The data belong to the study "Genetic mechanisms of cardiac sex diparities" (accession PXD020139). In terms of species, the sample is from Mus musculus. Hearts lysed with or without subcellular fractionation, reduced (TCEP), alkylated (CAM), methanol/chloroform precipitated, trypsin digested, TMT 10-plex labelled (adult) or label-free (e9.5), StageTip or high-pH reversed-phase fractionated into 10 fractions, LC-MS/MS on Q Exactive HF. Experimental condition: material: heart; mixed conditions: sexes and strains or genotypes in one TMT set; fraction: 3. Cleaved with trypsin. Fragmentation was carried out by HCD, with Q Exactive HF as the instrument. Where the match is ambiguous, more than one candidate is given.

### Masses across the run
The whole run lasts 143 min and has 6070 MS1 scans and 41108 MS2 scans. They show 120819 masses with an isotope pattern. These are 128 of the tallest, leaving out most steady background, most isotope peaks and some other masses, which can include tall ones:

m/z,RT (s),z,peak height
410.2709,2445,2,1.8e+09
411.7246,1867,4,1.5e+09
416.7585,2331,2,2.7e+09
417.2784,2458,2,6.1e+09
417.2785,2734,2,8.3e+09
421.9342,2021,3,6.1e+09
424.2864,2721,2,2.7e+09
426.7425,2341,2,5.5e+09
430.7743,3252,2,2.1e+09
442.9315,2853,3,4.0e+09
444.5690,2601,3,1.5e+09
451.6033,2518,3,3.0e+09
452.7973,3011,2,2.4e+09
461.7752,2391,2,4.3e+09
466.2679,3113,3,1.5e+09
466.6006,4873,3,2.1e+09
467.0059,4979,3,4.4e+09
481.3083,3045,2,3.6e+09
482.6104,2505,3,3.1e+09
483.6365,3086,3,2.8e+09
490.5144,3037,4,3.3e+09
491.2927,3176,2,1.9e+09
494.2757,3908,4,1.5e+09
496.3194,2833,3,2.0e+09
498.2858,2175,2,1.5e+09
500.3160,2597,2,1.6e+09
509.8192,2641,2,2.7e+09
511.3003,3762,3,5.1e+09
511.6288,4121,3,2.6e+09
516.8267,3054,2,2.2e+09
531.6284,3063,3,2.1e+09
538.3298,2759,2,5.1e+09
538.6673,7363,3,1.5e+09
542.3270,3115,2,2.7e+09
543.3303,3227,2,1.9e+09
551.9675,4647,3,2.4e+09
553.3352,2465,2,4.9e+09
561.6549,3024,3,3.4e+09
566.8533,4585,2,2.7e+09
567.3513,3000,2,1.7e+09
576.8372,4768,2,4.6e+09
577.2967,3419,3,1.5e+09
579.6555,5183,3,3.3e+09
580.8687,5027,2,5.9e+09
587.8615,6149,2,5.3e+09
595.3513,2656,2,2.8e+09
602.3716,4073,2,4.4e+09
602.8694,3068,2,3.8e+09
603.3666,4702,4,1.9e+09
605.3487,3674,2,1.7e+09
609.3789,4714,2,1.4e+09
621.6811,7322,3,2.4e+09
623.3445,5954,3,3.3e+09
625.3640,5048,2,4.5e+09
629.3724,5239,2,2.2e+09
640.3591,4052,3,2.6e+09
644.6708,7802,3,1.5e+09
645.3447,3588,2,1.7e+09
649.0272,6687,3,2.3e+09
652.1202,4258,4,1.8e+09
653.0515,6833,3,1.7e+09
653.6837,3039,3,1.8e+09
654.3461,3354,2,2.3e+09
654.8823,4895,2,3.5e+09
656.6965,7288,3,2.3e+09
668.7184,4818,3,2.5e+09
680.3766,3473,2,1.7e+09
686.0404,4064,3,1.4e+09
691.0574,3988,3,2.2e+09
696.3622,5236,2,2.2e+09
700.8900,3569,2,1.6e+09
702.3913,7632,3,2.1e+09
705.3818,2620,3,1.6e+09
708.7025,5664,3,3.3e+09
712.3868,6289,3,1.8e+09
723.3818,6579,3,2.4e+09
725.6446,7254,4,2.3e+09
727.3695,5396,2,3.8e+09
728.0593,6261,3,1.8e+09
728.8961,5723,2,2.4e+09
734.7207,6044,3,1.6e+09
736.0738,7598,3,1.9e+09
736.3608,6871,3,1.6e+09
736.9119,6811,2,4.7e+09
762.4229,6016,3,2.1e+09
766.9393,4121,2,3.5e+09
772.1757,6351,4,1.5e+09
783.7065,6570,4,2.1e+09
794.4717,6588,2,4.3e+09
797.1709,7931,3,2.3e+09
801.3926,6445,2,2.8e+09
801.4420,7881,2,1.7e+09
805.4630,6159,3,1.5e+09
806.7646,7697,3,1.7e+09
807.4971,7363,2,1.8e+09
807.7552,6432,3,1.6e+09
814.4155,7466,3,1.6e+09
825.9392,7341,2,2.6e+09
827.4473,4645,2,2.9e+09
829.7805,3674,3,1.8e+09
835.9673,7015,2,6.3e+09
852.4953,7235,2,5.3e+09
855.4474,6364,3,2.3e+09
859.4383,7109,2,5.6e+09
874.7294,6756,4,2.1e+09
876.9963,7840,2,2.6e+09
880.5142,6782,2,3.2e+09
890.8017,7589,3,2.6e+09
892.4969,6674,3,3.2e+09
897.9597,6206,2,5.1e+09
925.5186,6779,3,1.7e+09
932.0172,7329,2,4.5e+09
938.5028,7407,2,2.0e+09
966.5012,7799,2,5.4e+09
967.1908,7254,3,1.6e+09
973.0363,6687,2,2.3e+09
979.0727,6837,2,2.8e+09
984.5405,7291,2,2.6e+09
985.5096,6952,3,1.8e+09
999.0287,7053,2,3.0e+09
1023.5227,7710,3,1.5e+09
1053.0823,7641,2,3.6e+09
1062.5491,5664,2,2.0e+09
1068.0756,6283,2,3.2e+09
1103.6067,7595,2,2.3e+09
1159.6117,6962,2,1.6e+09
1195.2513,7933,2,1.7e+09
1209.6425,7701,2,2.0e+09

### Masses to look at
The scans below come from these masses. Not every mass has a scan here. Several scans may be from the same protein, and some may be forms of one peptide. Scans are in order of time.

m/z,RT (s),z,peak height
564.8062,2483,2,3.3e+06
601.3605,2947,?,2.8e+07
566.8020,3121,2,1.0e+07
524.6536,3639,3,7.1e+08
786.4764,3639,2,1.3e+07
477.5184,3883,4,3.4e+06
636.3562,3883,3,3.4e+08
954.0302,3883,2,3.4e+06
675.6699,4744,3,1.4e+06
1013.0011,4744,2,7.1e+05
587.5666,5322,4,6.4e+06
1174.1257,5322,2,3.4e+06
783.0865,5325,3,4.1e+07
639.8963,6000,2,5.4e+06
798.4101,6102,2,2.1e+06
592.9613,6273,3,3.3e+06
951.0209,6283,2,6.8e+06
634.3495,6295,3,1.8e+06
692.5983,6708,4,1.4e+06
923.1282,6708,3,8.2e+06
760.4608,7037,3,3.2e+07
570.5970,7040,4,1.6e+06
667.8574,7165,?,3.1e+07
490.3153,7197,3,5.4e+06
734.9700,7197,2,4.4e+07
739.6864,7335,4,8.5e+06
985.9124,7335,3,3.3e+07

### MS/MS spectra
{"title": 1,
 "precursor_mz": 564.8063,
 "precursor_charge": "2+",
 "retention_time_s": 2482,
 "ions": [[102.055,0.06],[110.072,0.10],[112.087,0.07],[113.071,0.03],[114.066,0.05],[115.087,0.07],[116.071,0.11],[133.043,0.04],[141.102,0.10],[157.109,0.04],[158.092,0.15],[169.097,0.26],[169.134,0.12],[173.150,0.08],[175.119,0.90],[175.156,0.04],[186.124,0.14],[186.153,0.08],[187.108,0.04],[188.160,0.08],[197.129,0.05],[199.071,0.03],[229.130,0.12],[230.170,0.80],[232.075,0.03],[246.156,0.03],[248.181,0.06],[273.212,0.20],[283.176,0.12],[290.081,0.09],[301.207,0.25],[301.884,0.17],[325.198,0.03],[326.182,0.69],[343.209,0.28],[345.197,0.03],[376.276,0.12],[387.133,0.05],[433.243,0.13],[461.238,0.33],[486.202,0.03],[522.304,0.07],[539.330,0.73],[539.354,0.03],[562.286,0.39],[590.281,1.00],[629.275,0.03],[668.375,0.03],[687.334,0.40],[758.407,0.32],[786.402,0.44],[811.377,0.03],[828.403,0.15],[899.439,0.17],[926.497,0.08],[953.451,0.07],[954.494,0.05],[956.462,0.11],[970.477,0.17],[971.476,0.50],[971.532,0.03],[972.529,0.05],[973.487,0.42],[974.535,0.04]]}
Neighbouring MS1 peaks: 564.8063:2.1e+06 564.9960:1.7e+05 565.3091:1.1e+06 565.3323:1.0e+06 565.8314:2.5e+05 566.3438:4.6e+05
Interpreted peaks: y1 +R at 175.12; y2 +A at 246.16; y3 +P at 343.21; y5 +PV at 539.33; y6 +E at 668.38; y7 +C[Carbamidomethyl] at 828.40; b1 +[TMT6plex]-A at 301.21; b2 +C[Carbamidomethyl] at 461.24; b3 +E at 590.28; b4 +P at 687.33; b5 +V at 786.40; b7 +PA at 954.49; y1-H2O at 157.11; y1-NH3 at 158.09; y2-NH3 at 229.13; y3-H2O at 325.20; y3-NH3 at 326.18; y5-NH3 at 522.30; y7-NH3 at 811.38; a1 at 273.21; a2 at 433.24; a3 at 562.29; a5 at 758.41; a7 at 926.50; internal PA-CO at 141.10; internal PA at 169.10; internal PV-CO at 169.13; internal PV at 197.13; internal C[Carbamidomethyl]E at 290.08; internal C[Carbamidomethyl]EP at 387.13; internal C[Carbamidomethyl]EPV at 486.20; imm. E at 102.06; imm. R-NH3 at 112.09; imm. C(cam) at 133.04; intact tag at 230.17
Proposed sequence: [TMT6plex]-AC[Carbamidomethyl]EPVPAR (99%)
Protein: Titin (Ttn, A2ASS6)

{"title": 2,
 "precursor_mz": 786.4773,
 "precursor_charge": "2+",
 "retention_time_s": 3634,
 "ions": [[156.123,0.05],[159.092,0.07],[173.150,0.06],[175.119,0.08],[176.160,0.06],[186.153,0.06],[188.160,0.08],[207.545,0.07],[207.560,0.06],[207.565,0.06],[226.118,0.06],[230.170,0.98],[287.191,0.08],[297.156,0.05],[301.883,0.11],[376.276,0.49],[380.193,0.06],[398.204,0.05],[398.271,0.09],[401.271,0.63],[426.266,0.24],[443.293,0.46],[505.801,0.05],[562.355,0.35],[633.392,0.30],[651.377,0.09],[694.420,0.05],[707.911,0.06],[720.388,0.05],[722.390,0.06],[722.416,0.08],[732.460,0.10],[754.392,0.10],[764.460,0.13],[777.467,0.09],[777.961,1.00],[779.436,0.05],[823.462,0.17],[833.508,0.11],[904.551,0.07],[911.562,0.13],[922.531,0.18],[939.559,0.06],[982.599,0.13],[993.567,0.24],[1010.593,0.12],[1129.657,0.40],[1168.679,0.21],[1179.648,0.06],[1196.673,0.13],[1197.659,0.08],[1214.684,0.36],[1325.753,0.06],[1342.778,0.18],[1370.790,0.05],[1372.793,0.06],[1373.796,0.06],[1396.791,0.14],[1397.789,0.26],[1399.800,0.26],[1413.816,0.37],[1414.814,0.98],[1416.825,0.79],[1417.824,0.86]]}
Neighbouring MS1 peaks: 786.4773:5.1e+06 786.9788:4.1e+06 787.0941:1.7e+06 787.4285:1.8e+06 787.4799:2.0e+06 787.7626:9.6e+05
Interpreted peaks: y1 +K[TMT6plex] at 376.28; y2 +W at 562.36; y3 +A at 633.39; y4 +V at 732.46; y5 +T at 833.51; y6 +A at 904.55; y8 +PQ at 1129.66; b1 +[TMT6plex]-G at 287.19; b2 +R at 443.29; b7 at 939.56; b8 +A at 1010.59; b8 2+ at 505.80; b9 +W at 1196.67; b2-NH3 at 426.27; b4-NH3 at 651.38; b5-NH3 at 722.42; b6-NH3 at 823.46; b7-NH3 at 922.53; b8-NH3 at 993.57; b9-NH3 at 1179.65; a7 at 911.56; a8 at 982.60; a9 at 1168.68; parent-H2O 2+ at 777.47; parent-NH3 2+ at 777.96; internal PQA at 297.16; internal PQAT at 398.20; imm. W at 159.09; intact tag at 230.17
Proposed sequence: [TMT6plex]-GRPQATVAWK[TMT6plex] (99%)
Protein: Titin (Ttn, A2ASS6)

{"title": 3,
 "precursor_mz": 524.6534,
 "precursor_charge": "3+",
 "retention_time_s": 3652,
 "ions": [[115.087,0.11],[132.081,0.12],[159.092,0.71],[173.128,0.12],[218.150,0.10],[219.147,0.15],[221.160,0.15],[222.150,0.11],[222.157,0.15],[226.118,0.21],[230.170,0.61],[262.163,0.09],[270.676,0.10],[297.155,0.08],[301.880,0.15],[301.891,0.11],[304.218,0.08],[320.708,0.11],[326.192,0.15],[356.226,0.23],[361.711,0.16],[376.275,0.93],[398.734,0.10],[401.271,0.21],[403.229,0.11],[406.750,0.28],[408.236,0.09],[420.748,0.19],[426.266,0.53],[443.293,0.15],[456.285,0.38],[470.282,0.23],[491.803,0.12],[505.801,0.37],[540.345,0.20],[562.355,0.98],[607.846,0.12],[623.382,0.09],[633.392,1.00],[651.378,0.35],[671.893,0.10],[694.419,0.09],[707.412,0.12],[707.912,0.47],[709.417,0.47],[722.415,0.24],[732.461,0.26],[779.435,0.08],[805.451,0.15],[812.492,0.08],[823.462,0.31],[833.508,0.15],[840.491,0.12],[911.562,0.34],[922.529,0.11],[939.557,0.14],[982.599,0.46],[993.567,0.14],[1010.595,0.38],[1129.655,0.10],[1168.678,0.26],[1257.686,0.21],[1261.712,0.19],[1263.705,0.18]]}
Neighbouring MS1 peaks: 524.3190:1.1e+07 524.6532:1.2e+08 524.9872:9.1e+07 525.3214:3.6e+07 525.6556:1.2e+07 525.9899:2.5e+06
Same neutral mass as scan 2, in a different charge state and at about the same time. The peaks in common include scan 2's b8, b8 2+, y1, y2, y3, y4, y5 and y8.
Interpreted peaks: y1 +K[TMT6plex] at 376.28; y2 +W at 562.36; y3 +A at 633.39; y4 +V at 732.46; y5 +T at 833.51; y8 +PQA at 1129.66; b2 +[TMT6plex]-GR at 443.29; b2 2+ at 222.15; b3 +P at 540.35; b3 2+ at 270.68; b6 +QAT at 840.49; b6 2+ at 420.75; b7 +V at 939.56; b7 2+ at 470.28; b8 +A at 1010.60; b8 2+ at 505.80; b2-NH3 at 426.27; b3-NH3 2+ at 262.16; b4-NH3 at 651.38; b4-NH3 2+ at 326.19; b5-NH3 at 722.42; b5-NH3 2+ at 361.71; b6-NH3 at 823.46; b7-NH3 at 922.53; b8-NH3 at 993.57; a6 at 812.49; a7 at 911.56; a8 at 982.60; internal PQ at 226.12; internal PQA at 297.16; imm. W at 159.09; intact tag at 230.17
Proposed sequence: [TMT6plex]-GRPQATVAWK[TMT6plex] (99%)
Protein: Titin (Ttn, A2ASS6)

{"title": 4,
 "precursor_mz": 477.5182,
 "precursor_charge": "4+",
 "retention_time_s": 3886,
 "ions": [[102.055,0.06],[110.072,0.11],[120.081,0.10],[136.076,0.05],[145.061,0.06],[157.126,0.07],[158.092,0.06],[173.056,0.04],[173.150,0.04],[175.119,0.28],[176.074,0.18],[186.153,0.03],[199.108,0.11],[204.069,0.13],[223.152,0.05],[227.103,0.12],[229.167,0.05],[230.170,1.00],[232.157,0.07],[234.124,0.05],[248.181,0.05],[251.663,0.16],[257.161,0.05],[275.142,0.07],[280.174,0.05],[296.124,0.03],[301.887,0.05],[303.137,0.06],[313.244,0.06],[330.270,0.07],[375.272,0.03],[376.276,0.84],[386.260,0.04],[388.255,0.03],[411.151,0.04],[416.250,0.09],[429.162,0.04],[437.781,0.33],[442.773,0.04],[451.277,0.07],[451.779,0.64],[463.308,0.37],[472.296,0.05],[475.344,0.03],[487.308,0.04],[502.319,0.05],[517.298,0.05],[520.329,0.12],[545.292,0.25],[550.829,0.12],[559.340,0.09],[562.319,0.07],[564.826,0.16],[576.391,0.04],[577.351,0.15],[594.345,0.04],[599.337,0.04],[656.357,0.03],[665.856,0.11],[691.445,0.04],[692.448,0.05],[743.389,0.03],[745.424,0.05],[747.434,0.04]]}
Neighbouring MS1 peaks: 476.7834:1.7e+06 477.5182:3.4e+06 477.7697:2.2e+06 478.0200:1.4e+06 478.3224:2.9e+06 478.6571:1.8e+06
Interpreted peaks: y1 +K[TMT6plex] at 376.28; y2 +S at 463.31; y2 2+ at 232.16; y3 +G at 520.33; y4 +G at 577.35; b1 +[TMT6plex]-W at 416.25; b2 +E at 545.29; b3 2+ +K[TMT6plex] at 451.78; b5 2+ +PE at 564.83; b7 2+ +SD at 665.86; y2-H2O 2+ at 223.15; y3-H2O at 502.32; y3-H2O 2+ at 251.66; y4-H2O at 559.34; y4-H2O 2+ at 280.17; b3-H2O 2+ at 442.77; b6-H2O 2+ at 599.34; a1 at 388.26; a2 at 517.30; internal GS at 145.06; internal DG at 173.06; internal PE-CO at 199.11; internal PE at 227.10; internal PESD at 429.16; internal EK[TMT6plex] at 487.31; imm. E at 102.06; intact tag at 230.17
Proposed sequence: [TMT6plex]-WEK[TMT6plex]PESDGGSK[TMT6plex] (99%)
Protein: Titin (Ttn, A2ASS6)

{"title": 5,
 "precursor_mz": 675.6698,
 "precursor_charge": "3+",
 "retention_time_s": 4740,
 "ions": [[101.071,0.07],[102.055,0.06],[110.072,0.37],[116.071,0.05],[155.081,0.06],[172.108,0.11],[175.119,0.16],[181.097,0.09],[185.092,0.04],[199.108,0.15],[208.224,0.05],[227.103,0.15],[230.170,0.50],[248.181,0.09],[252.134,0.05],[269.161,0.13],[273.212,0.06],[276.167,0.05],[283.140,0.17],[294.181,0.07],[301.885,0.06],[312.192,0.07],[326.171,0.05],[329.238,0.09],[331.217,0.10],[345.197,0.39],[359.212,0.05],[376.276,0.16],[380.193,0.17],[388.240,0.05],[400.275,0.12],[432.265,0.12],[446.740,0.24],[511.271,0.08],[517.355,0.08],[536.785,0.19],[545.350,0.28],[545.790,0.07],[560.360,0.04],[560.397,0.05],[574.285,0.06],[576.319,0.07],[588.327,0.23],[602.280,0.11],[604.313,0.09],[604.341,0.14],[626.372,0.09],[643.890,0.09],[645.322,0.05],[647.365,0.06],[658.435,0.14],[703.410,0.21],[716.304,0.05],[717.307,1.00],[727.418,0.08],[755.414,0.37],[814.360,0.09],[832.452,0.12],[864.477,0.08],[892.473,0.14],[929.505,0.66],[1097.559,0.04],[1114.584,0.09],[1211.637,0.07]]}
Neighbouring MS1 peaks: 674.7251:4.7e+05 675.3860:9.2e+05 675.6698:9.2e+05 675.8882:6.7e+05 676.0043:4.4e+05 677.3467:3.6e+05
Interpreted peaks: y1 +R at 175.12; y2 +T at 276.17; y5 +TNI at 604.34; y6 +V at 703.41; y7 +E at 832.45; y8 +P at 929.51; y10 +GQ at 1114.58; y11 +P at 1211.64; b1 +[TMT6plex]-D at 345.20; b3 +PC[Carbamidomethyl] at 602.28; b4 +D at 717.31; b5 +P at 814.36; y10-NH3 at 1097.56; a3 at 574.29; internal PPG at 252.13; internal PGQ at 283.14; internal PEV at 326.17; internal PPGQ at 380.19; imm. Q at 101.07; imm. E at 102.06; intact tag at 230.17
Proposed sequence: [TMT6plex]-DPC[Carbamidomethyl]DPPGQPEVTNITR (99%)
Protein: Titin (Ttn, A2ASS6)

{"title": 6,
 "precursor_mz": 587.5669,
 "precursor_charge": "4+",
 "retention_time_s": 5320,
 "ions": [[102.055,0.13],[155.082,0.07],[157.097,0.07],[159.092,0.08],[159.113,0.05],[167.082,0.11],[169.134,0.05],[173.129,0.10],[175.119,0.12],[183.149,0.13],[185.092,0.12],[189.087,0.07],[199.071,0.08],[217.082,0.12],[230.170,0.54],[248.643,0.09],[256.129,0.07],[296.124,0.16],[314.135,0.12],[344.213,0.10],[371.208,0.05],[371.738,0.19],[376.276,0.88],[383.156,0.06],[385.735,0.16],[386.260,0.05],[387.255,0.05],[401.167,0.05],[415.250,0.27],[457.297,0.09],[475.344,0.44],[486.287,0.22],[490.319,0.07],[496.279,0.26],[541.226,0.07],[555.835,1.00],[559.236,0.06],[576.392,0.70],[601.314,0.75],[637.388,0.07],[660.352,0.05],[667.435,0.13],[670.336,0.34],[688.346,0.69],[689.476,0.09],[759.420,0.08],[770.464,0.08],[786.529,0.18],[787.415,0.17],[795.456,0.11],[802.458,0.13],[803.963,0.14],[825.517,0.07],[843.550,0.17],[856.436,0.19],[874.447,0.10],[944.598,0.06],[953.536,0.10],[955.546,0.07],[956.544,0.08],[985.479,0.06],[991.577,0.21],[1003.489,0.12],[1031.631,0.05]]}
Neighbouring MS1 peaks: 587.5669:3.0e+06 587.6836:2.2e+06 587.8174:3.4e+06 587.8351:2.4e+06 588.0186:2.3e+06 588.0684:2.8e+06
Interpreted peaks: y1 +K[TMT6plex] at 376.28; y2 +V at 475.34; y3 +T at 576.39; y4 +I at 689.48; y5 +P at 786.53; y6 +G at 843.55; y7 +T at 944.60; y8 +S at 1031.63; b1 +[TMT6plex]-N at 344.21; b2 +A at 415.25; b3 +A at 486.29; b4 +D at 601.31; b5 +S at 688.35; b6 +V at 787.42; b7 +S at 874.45; b8 +E at 1003.49; b5-H2O at 670.34; b7-H2O at 856.44; b8-H2O at 985.48; a2 at 387.26; a5 at 660.35; a6 at 759.42; internal GP at 155.08; internal PS-CO at 157.10; internal PS-H2O at 167.08; internal PS at 185.09; internal ST at 189.09; internal SE-H2O at 199.07; internal SE at 217.08; internal TGP at 256.13; internal SEP-H2O at 296.12; internal SEP at 314.14; internal SEPS at 401.17; internal PSESTG at 559.24; imm. E at 102.06; intact tag at 230.17
Proposed sequence: [TMT6plex]-NAADSVSEPSESTGPITVK[TMT6plex] (99%)
Protein: Titin (Ttn, A2ASS6)

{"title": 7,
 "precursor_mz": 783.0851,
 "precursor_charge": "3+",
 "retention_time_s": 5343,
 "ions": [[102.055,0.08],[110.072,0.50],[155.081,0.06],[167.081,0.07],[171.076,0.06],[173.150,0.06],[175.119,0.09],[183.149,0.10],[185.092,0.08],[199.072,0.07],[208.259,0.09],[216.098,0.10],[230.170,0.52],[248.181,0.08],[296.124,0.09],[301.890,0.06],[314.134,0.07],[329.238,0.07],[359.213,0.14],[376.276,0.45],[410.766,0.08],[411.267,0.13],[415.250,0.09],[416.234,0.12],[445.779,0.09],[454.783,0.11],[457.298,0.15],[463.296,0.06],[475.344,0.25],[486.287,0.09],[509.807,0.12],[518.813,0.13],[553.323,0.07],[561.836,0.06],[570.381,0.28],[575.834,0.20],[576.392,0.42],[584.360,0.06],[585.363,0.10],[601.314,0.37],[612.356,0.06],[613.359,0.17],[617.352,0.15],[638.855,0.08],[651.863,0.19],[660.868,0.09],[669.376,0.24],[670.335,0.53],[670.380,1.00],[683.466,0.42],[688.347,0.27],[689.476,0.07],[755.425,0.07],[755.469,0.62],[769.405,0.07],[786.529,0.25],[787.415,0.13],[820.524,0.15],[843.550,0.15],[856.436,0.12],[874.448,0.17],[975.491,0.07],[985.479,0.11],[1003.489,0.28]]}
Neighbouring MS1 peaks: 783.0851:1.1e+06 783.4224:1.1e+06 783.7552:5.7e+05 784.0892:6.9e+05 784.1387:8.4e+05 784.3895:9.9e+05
Same neutral mass as scan 6, in a different charge state and at about the same time. Recurring here: that scan's b7, b8, y1, y2, y3, y4, y5 and y6.
Interpreted peaks: y1 +K[TMT6plex] at 376.28; y2 +V at 475.34; y3 +T at 576.39; y4 +I at 689.48; y5 +P at 786.53; y6 +G at 843.55; b2 +[TMT6plex]-NA at 415.25; b3 +A at 486.29; b4 +D at 601.31; b5 +S at 688.35; b6 +V at 787.42; b7 +S at 874.45; b8 +E at 1003.49; b5-H2O at 670.34; b6-H2O at 769.41; b7-H2O at 856.44; b8-H2O at 985.48; a8 at 975.49; internal SEP-H2O at 296.12; internal SEP at 314.13; imm. E at 102.06; intact tag at 230.17
Proposed sequence: [TMT6plex]-NAADSVSEPSESTGPITVK[TMT6plex] (99%)
Protein: Titin (Ttn, A2ASS6)

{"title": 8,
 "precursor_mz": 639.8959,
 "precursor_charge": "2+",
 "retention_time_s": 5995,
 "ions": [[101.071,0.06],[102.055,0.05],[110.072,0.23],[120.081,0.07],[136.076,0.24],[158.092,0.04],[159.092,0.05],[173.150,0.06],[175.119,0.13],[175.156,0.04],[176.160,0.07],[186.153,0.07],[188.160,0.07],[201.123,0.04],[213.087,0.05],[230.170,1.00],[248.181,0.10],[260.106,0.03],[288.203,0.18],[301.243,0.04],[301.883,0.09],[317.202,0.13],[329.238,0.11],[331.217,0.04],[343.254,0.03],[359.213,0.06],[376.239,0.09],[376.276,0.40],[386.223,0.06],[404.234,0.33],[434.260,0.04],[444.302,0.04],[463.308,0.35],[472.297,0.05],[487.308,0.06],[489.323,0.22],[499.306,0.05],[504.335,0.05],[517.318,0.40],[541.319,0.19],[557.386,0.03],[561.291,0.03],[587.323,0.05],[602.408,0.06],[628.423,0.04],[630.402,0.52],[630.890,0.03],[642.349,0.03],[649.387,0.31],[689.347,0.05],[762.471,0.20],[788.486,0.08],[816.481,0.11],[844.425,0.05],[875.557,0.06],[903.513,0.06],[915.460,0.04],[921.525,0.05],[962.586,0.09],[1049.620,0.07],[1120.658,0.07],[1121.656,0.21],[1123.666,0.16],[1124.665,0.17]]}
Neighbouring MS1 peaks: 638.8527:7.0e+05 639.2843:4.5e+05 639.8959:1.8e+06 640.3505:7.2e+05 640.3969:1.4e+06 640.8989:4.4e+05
Interpreted peaks: y1 +K[TMT6plex] at 376.28; y2 +S at 463.31; y3 +W at 649.39; y4 +L at 762.47; y5 +I at 875.56; y6 +S at 962.59; b1 +[TMT6plex]-S at 317.20; b2 +S at 404.23; b3 +I at 517.32; b4 +L at 630.40; b5 +W at 816.48; b6 +S at 903.51; b2-H2O at 386.22; b3-H2O at 499.31; a2 at 376.24; a3 at 489.32; a4 at 602.41; a5 at 788.49; parent-H2O 2+ at 630.89; internal SI at 201.12; imm. W at 159.09; intact tag at 230.17
Proposed sequence: [TMT6plex]-SSILWSK[TMT6plex] (99%)
Protein: Titin (Ttn, A2ASS6)

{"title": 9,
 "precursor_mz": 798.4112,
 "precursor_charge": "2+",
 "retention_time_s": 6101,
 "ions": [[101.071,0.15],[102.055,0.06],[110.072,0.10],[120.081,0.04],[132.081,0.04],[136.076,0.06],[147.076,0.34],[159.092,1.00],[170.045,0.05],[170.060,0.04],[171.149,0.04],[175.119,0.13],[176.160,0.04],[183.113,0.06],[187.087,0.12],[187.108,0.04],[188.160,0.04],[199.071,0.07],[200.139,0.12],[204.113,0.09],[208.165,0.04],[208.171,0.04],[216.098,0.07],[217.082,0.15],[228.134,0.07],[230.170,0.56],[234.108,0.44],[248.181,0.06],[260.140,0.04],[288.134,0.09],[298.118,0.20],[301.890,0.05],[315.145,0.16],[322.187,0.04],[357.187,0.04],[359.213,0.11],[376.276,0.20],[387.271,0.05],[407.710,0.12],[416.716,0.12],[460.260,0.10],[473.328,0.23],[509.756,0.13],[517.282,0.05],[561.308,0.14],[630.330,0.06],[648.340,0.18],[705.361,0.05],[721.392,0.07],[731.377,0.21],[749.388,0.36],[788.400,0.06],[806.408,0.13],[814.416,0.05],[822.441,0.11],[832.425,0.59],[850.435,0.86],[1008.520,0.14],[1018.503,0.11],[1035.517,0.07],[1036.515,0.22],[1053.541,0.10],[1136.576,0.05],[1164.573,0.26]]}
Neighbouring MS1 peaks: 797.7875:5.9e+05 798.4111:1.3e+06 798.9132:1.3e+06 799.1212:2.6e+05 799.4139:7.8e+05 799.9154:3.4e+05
Interpreted peaks: y1 +Q at 147.08; y2 +S at 234.11; y9 at 1035.52; b1 +[TMT6plex]-E at 359.21; b2 +T at 460.26; b3 +T at 561.31; b4 +S at 648.34; b5 +T at 749.39; b6 +T at 850.44; b7 +W at 1036.52; b8 +Q at 1164.57; y2-H2O at 216.10; y2-NH3 at 217.08; b4-H2O at 630.33; b5-H2O at 731.38; b6-H2O at 832.43; b7-H2O at 1018.50; a5 at 721.39; a6 at 822.44; a7 at 1008.52; a8 at 1136.58; internal VS at 187.11; internal QV-CO at 200.14; internal QV at 228.13; internal TW-CO at 260.14; internal TW at 288.13; internal WQ at 315.15; imm. Q at 101.07; imm. E at 102.06; imm. W at 159.09; intact tag at 230.17
Proposed sequence: [TMT6plex]-ETTSTTWQVVSQ (99%)
Protein: Titin (Ttn, A2ASS6)

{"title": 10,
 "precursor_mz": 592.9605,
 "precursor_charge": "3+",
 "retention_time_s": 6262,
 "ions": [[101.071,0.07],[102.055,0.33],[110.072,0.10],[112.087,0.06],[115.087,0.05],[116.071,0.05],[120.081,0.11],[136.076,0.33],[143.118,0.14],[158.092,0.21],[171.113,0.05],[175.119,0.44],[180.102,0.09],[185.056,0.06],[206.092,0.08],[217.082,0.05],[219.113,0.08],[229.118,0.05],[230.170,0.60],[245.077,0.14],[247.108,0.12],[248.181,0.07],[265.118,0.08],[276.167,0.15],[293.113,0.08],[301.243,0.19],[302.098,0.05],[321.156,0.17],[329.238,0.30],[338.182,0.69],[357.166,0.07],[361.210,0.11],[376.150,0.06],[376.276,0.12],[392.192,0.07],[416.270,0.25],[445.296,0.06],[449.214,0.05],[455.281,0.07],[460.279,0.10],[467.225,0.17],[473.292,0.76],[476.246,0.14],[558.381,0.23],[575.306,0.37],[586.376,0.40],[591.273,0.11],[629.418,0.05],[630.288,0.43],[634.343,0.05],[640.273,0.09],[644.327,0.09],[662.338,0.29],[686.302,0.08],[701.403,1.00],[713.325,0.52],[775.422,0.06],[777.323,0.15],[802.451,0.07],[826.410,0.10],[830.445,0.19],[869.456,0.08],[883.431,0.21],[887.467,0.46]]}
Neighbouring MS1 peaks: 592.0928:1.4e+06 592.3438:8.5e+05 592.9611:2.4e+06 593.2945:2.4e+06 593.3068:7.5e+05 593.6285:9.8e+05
Interpreted peaks: y1 +R at 175.12; y2 +Y at 338.18; y3 +E at 467.23; y4 +Y at 630.29; y5 +M[Oxidation] at 777.32; b1 +[TMT6plex]-V at 329.24; b2 +S at 416.27; b3 +G at 473.29; b4 +L at 586.38; b5 +D at 701.40; b6 +E at 830.45; b7 +G at 887.47; y1-NH3 at 158.09; y2-NH3 at 321.16; y3-H2O at 449.21; y5-CH4SO at 713.33; y6-CH4SO at 826.41; y7-CH4SO at 883.43; b3-H2O at 455.28; b7-H2O at 869.46; a1 at 301.24; a3 at 445.30; a4 at 558.38; a6 at 802.45; internal GL-CO at 143.12; internal GL at 171.11; internal DE-CO at 217.08; internal LD at 229.12; internal DE at 245.08; internal YE-CO at 265.12; internal YE at 293.11; internal DEG at 302.10; imm. E at 102.06; imm. R-NH3 at 112.09; imm. Y at 136.08; intact tag at 230.17
Proposed sequence: [TMT6plex]-VSGLDEGLM[Oxidation]YEYR (99%)
Protein: Titin (Ttn, A2ASS6)

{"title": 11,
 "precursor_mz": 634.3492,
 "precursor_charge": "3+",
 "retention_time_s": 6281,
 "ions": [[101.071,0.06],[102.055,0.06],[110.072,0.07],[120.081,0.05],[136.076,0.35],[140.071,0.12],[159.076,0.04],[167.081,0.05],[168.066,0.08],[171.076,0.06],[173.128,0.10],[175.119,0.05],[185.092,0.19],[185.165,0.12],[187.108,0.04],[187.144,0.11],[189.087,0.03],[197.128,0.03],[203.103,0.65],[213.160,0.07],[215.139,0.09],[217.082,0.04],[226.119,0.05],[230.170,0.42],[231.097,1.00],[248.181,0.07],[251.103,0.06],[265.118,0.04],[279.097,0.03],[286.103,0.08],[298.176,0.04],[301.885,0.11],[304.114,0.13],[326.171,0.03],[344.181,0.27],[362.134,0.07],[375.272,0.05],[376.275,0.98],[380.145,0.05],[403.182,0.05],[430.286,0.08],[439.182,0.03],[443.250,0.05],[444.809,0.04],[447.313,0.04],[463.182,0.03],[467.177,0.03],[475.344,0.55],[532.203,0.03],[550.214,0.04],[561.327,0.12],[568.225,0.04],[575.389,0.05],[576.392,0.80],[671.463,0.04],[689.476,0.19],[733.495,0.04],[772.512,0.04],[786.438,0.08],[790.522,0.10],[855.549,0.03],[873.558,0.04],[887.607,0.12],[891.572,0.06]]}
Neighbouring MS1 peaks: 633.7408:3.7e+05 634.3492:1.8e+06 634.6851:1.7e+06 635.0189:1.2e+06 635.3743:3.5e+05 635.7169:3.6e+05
Interpreted peaks: y1 +K[TMT6plex] at 376.28; y2 +V at 475.34; y3 +T at 576.39; y4 +L at 689.48; y5 +T at 790.52; y6 +T at 891.57; b2 +TE at 231.10; b3 +I at 344.18; b4 +V at 443.25; y4-H2O at 671.46; y5-H2O at 772.51; y6-H2O at 873.56; b3-H2O at 326.17; a2 at 203.10; internal ST-H2O at 171.08; internal IV-CO at 185.17; internal VS at 187.11; internal TL-CO at 187.14; internal ST at 189.09; internal TL-H2O at 197.13; internal IV at 213.16; internal TL at 215.14; internal TD at 217.08; internal DY-CO at 251.10; internal YT at 265.12; internal DY at 279.10; internal STD-H2O at 286.10; internal STD at 304.11; internal TDY-H2O at 362.13; internal TDY at 380.15; internal VSTD at 403.18; internal STDY at 467.18; imm. E at 102.06; imm. Y at 136.08; intact tag at 230.17
Proposed sequence: TEIVSTDYTTTLTVK[TMT6plex] (99%)
Protein: Titin (Ttn, A2ASS6)

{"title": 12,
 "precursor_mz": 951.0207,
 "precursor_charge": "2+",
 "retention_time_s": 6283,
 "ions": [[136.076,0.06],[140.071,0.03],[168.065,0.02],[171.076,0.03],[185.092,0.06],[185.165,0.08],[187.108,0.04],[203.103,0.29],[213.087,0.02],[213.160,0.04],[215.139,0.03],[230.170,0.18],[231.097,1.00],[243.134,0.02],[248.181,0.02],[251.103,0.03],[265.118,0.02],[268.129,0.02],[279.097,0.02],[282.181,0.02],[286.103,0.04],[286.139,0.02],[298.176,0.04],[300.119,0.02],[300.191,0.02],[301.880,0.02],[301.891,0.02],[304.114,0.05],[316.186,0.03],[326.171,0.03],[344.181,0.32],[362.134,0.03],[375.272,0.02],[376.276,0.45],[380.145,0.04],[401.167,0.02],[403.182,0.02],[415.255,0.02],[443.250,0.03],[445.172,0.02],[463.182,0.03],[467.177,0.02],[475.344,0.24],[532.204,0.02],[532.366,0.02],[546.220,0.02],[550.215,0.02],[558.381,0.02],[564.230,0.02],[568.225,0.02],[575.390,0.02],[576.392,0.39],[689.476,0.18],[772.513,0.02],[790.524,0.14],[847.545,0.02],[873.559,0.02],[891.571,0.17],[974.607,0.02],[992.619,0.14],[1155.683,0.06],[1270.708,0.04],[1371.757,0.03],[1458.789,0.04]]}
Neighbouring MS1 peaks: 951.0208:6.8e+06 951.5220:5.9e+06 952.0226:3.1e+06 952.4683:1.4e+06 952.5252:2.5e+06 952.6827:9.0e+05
Same neutral mass as scan 11, at another charge and at about the same time. Shared peaks include scan 11's b3, b4, y1, y2, y3, y4, y5 and y6.
Interpreted peaks: y1 +K[TMT6plex] at 376.28; y2 +V at 475.34; y3 +T at 576.39; y4 +L at 689.48; y5 +T at 790.52; y6 +T at 891.57; y7 +T at 992.62; y8 +Y at 1155.68; y9 +D at 1270.71; y10 +T at 1371.76; y11 +S at 1458.79; b2 +TE at 231.10; b3 +I at 344.18; b4 +V at 443.25; y3-H2O at 558.38; y5-H2O at 772.51; y6-H2O at 873.56; y7-H2O at 974.61; b2-H2O at 213.09; b3-H2O at 326.17; a2 at 203.10; a3 at 316.19; a4 at 415.26; internal IV-CO at 185.17; internal VS at 187.11; internal IV at 213.16; internal TL at 215.14; internal EI at 243.13; internal DY-CO at 251.10; internal YT at 265.12; internal DY at 279.10; internal IVS-H2O at 282.18; internal STD-H2O at 286.10; internal IVS at 300.19; internal STD at 304.11; internal TDY-H2O at 362.13; internal TDY at 380.15; internal VSTD at 403.18; internal STDY at 467.18; imm. Y at 136.08; intact tag at 230.17
Proposed sequence: TEIVSTDYTTTLTVK[TMT6plex] (99%)
Protein: Titin (Ttn, A2ASS6)

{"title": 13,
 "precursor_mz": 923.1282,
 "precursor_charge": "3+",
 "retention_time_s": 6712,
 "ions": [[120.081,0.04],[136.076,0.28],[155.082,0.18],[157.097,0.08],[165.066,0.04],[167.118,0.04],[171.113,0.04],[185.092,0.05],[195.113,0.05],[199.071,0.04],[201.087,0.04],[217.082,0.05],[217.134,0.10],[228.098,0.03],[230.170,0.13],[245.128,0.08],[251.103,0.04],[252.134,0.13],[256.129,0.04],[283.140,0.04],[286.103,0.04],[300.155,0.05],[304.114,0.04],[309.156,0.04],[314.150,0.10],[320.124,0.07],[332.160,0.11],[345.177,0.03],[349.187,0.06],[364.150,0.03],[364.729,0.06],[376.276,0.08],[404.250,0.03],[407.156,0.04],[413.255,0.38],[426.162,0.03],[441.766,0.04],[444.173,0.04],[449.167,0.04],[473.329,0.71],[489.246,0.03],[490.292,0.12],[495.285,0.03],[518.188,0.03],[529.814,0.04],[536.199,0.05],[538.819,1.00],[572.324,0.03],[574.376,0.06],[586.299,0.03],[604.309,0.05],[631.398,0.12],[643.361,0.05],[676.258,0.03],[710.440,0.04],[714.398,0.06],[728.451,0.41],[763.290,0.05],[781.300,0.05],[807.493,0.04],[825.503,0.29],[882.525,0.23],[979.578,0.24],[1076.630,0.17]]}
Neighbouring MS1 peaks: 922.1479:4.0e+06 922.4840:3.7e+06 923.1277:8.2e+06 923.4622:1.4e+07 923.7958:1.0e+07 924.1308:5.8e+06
Interpreted peaks: y1 +K[TMT6plex] at 376.28; y2 +P at 473.33; y3 +T at 574.38; y4 +G at 631.40; y5 +P at 728.45; y5 2+ at 364.73; y6 +P at 825.50; y6 2+ at 413.26; y7 +G at 882.53; y7 2+ at 441.77; y8 +P at 979.58; y8 2+ at 490.29; y9 +P at 1076.63; y9 2+ at 538.82; y5-H2O at 710.44; y6-H2O at 807.49; y6-H2O 2+ at 404.25; y9-H2O 2+ at 529.81; b3-H2O at 320.12; b4-H2O at 407.16; b5-H2O at 536.20; b8-H2O at 781.30; internal PG at 155.08; internal SP-CO at 157.10; internal PP-CO at 167.12; internal AV at 171.11; internal SP at 185.09; internal PP at 195.11; internal SE-H2O at 199.07; internal AE at 201.09; internal SE at 217.08; internal PF-CO at 217.13; internal PF at 245.13; internal SY at 251.10; internal PPG at 252.13; internal PGT at 256.13; internal SES-H2O at 286.10; internal VAE at 300.16; internal SES at 304.11; internal GPPG at 309.16; internal PFS-H2O at 314.15; internal PFS at 332.16; internal SSAV at 345.18; internal PPGP at 349.19; internal AEY at 364.15; imm. F at 120.08; imm. Y at 136.08; intact tag at 230.17
Proposed sequence: SSYSESSAVVAEYPFSPPGPPGTPK[TMT6plex] (90%)
Protein: Titin (Ttn, A2ASS6)

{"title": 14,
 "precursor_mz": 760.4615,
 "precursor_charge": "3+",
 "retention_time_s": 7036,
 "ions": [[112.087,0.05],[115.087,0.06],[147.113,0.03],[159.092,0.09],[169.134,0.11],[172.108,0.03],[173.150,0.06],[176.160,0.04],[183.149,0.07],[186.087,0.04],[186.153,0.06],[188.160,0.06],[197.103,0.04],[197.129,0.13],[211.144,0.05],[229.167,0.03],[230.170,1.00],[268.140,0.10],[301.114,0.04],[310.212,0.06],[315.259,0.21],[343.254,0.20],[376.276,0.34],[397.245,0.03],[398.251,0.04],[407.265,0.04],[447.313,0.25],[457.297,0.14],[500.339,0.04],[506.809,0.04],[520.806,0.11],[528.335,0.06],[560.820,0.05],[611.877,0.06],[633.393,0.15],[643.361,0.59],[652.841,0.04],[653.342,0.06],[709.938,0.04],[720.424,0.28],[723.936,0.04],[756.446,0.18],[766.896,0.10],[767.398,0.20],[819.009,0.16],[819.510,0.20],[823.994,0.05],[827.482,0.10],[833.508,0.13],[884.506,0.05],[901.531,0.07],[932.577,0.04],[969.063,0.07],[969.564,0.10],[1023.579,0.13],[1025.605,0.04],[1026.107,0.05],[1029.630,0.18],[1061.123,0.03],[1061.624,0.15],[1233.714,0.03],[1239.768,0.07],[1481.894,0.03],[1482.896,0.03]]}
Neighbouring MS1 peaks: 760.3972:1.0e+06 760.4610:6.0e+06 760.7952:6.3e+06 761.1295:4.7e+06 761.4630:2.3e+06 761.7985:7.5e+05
Interpreted peaks: y1 +K[TMT6plex] at 376.28; y2 +A at 447.31; y3 +W at 633.39; y4 +S at 720.42; y5 +I at 833.51; y6 +V at 932.58; y7 +P at 1029.63; y9 +PL at 1239.77; y13 2+ at 819.01; y16 2+ +NAD at 969.06; b1 +[TMT6plex]-I at 343.25; b2 +N at 457.30; b3 +A at 528.34; b4 +D at 643.36; b5 +I at 756.45; b6 +A at 827.48; b7 +G at 884.51; b8 2+ +R at 520.81; b12 2+ at 723.94; b14 2+ +IS at 823.99; y7-NH3 2+ at 506.81; y9-NH3 2+ at 611.88; b8-NH3 at 1023.58; b9-NH3 2+ at 560.82; b10-NH3 at 1233.71; a1 at 315.26; a3 at 500.34; internal PV-CO at 169.13; internal PL-CO at 183.15; internal NA at 186.09; internal PV at 197.13; internal PL at 211.14; internal NAD at 301.11; internal LPV at 310.21; internal PVIS at 397.25; internal IAGR at 398.25; internal PLPV at 407.27; imm. R-NH3 at 112.09; imm. W at 159.09; intact tag at 230.17; y13 2+ iso1 at 819.51; y16 2+ iso1 at 969.56
Proposed sequence: [TMT6plex]-INADIAGRPLPVISWAK[TMT6plex] (99%)
Protein: Titin (Ttn, A2ASS6)

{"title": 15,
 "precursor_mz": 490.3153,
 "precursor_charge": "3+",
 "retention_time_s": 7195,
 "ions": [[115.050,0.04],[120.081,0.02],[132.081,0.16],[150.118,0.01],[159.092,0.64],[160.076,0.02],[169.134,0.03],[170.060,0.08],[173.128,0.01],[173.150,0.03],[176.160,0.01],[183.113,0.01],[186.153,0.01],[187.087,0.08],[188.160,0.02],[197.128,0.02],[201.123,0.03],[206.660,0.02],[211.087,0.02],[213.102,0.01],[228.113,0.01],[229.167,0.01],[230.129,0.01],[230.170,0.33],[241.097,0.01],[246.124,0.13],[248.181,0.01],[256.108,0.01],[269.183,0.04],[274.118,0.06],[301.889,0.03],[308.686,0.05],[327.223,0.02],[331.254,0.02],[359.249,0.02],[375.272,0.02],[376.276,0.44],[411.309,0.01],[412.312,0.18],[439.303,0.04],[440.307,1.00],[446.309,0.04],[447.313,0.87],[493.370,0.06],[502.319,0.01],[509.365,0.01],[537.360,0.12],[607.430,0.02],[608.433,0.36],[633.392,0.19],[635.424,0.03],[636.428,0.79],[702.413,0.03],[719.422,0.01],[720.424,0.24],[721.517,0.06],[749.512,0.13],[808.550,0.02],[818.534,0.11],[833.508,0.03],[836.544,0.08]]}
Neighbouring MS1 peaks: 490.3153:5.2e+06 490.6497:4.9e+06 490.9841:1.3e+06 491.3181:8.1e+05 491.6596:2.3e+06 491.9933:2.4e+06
Against scan 14, the neutral mass is about 810.44 Da lighter. Recurring here: scan 14's y1, y2, y3, y4 and y5.
Interpreted peaks: y1 +K[TMT6plex] at 376.28; y2 +A at 447.31; y3 +W at 633.39; y4 +S at 720.42; y5 +I at 833.51; b1 +[TMT6plex]-P at 327.22; b2 +L at 440.31; b3 +P at 537.36; b4 +V at 636.43; b5 +I at 749.51; b6 +S at 836.54; y1-NH3 at 359.25; y3-NH3 2+ at 308.69; y4-H2O at 702.41; b6-H2O at 818.53; a2 at 412.31; a3 at 509.37; a4 at 608.43; a5 at 721.52; a6 at 808.55; internal PV-CO at 169.13; internal IS-CO at 173.13; internal IS-H2O at 183.11; internal PV at 197.13; internal IS at 201.12; internal SW-CO at 246.12; internal SW-H2O at 256.11; internal SW at 274.12; imm. W at 159.09; intact tag at 230.17
Proposed sequence: [TMT6plex]-PLPVISWAK[TMT6plex] (99%)
Protein: Titin (Ttn, A2ASS6)

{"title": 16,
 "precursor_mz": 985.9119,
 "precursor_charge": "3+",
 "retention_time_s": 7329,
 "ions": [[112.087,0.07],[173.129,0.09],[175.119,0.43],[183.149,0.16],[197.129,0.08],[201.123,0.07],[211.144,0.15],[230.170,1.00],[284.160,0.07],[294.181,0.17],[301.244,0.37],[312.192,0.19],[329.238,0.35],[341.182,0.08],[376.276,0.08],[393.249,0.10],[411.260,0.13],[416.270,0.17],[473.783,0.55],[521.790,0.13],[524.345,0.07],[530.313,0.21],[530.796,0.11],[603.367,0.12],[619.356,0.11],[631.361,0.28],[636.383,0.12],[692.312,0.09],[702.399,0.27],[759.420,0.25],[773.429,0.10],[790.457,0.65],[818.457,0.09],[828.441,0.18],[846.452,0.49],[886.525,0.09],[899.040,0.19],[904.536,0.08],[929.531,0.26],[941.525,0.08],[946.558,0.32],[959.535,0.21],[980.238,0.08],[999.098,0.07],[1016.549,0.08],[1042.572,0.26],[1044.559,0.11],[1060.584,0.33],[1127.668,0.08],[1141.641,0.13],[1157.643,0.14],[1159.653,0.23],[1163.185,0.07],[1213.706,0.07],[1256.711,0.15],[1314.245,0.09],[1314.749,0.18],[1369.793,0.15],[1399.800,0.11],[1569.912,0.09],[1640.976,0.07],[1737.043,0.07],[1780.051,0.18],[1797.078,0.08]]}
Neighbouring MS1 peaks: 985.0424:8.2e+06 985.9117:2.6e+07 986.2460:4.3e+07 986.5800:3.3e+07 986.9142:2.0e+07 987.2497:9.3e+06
Interpreted peaks: y1 +R at 175.12; y6 at 636.38; y8 +PG at 790.46; y9 +R at 946.56; y9 2+ at 473.78; y17 at 1797.08; y17 2+ at 899.04; y19 2+ +TV at 999.10; y22 2+ +GSI at 1127.67; y23 2+ +A at 1163.19; y24 2+ +T at 1213.71; y26 2+ +SN at 1314.25; b1 +[TMT6plex]-V at 329.24; b2 +S at 416.27; b3 +N at 530.31; b4 +T at 631.36; b5 +A at 702.40; b6 +G at 759.42; b7 +S at 846.45; b8 +I at 959.54; b9 +T at 1060.58; b10 +V at 1159.65; b11 +P at 1256.71; b12 +I at 1369.79; b14 +TV at 1569.91; y6-NH3 at 619.36; y8-NH3 at 773.43; y9-NH3 at 929.53; y10-NH3 at 1044.56; y11-NH3 at 1157.64; y17-NH3 at 1780.05; b7-H2O at 828.44; b8-H2O at 941.53; b9-H2O at 1042.57; b10-H2O at 1141.64; a1 at 301.24; a4 at 603.37; a7 at 818.46; parent-NH3 3+ at 980.24; internal SI-CO at 173.13; internal PI-CO at 183.15; internal VP at 197.13; internal SI at 201.12; internal PI at 211.14; internal PIT-H2O at 294.18; internal PIT at 312.19; internal ITVP at 411.26; internal PITVI at 524.35; imm. R-NH3 at 112.09; intact tag at 230.17; y26 2+ iso1 at 1314.75
Proposed sequence: [TMT6plex]-VSNTAGSITVPITVIVLDRPGPPGPIR (99%)
Protein: Titin (Ttn, A2ASS6)

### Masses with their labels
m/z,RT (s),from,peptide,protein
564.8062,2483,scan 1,[TMT6plex]-AC[Carbamidomethyl]EPVPAR,Ttn
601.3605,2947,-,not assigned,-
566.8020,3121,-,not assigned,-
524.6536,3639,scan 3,[TMT6plex]-GRPQATVAWK[TMT6plex],Ttn
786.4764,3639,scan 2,[TMT6plex]-GRPQATVAWK[TMT6plex],Ttn
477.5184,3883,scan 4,[TMT6plex]-WEK[TMT6plex]PESDGGSK[TMT6plex],Ttn
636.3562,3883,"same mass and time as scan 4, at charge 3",[TMT6plex]-WEK[TMT6plex]PESDGGSK[TMT6plex],Ttn
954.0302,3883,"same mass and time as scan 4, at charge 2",[TMT6plex]-WEK[TMT6plex]PESDGGSK[TMT6plex],Ttn
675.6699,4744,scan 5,[TMT6plex]-DPC[Carbamidomethyl]DPPGQPEVTNITR,Ttn
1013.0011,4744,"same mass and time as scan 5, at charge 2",[TMT6plex]-DPC[Carbamidomethyl]DPPGQPEVTNITR,Ttn
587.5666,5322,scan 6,[TMT6plex]-NAADSVSEPSESTGPITVK[TMT6plex],Ttn
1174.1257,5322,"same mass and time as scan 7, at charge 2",[TMT6plex]-NAADSVSEPSESTGPITVK[TMT6plex],Ttn
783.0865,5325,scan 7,[TMT6plex]-NAADSVSEPSESTGPITVK[TMT6plex],Ttn
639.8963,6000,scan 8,[TMT6plex]-SSILWSK[TMT6plex],Ttn
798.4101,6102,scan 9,[TMT6plex]-ETTSTTWQVVSQ,Ttn
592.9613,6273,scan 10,[TMT6plex]-VSGLDEGLM[Oxidation]YEYR,Ttn
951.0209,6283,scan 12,TEIVSTDYTTTLTVK[TMT6plex],Ttn
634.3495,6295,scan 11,TEIVSTDYTTTLTVK[TMT6plex],Ttn
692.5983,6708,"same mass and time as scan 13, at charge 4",SSYSESSAVVAEYPFSPPGPPGTPK[TMT6plex],Ttn
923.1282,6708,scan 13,SSYSESSAVVAEYPFSPPGPPGTPK[TMT6plex],Ttn
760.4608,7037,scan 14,[TMT6plex]-INADIAGRPLPVISWAK[TMT6plex],Ttn
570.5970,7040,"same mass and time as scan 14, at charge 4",[TMT6plex]-INADIAGRPLPVISWAK[TMT6plex],Ttn
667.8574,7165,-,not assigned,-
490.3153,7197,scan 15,[TMT6plex]-PLPVISWAK[TMT6plex],Ttn
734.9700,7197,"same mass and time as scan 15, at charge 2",[TMT6plex]-PLPVISWAK[TMT6plex],Ttn
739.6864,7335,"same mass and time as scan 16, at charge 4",[TMT6plex]-VSNTAGSITVPITVIVLDRPGPPGPIR,Ttn
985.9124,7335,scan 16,[TMT6plex]-VSNTAGSITVPITVIVLDRPGPPGPIR,Ttn

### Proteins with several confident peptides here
- Scans 1, 2, 3, 4, 5, 6, 7, 8, 9, 10, 11, 12, 13, 14, 15 and 16: 13 peptides of Titin (Ttn, A2ASS6). These scans cover residues 27105-27115, 27209-27218, 27258-27284, 27317-27328, 27359-27383, 27418-27424, 27437-27449, 27464-27487, 27552-27570, 27598-27614 and 27625-27639 of its 35213 residues.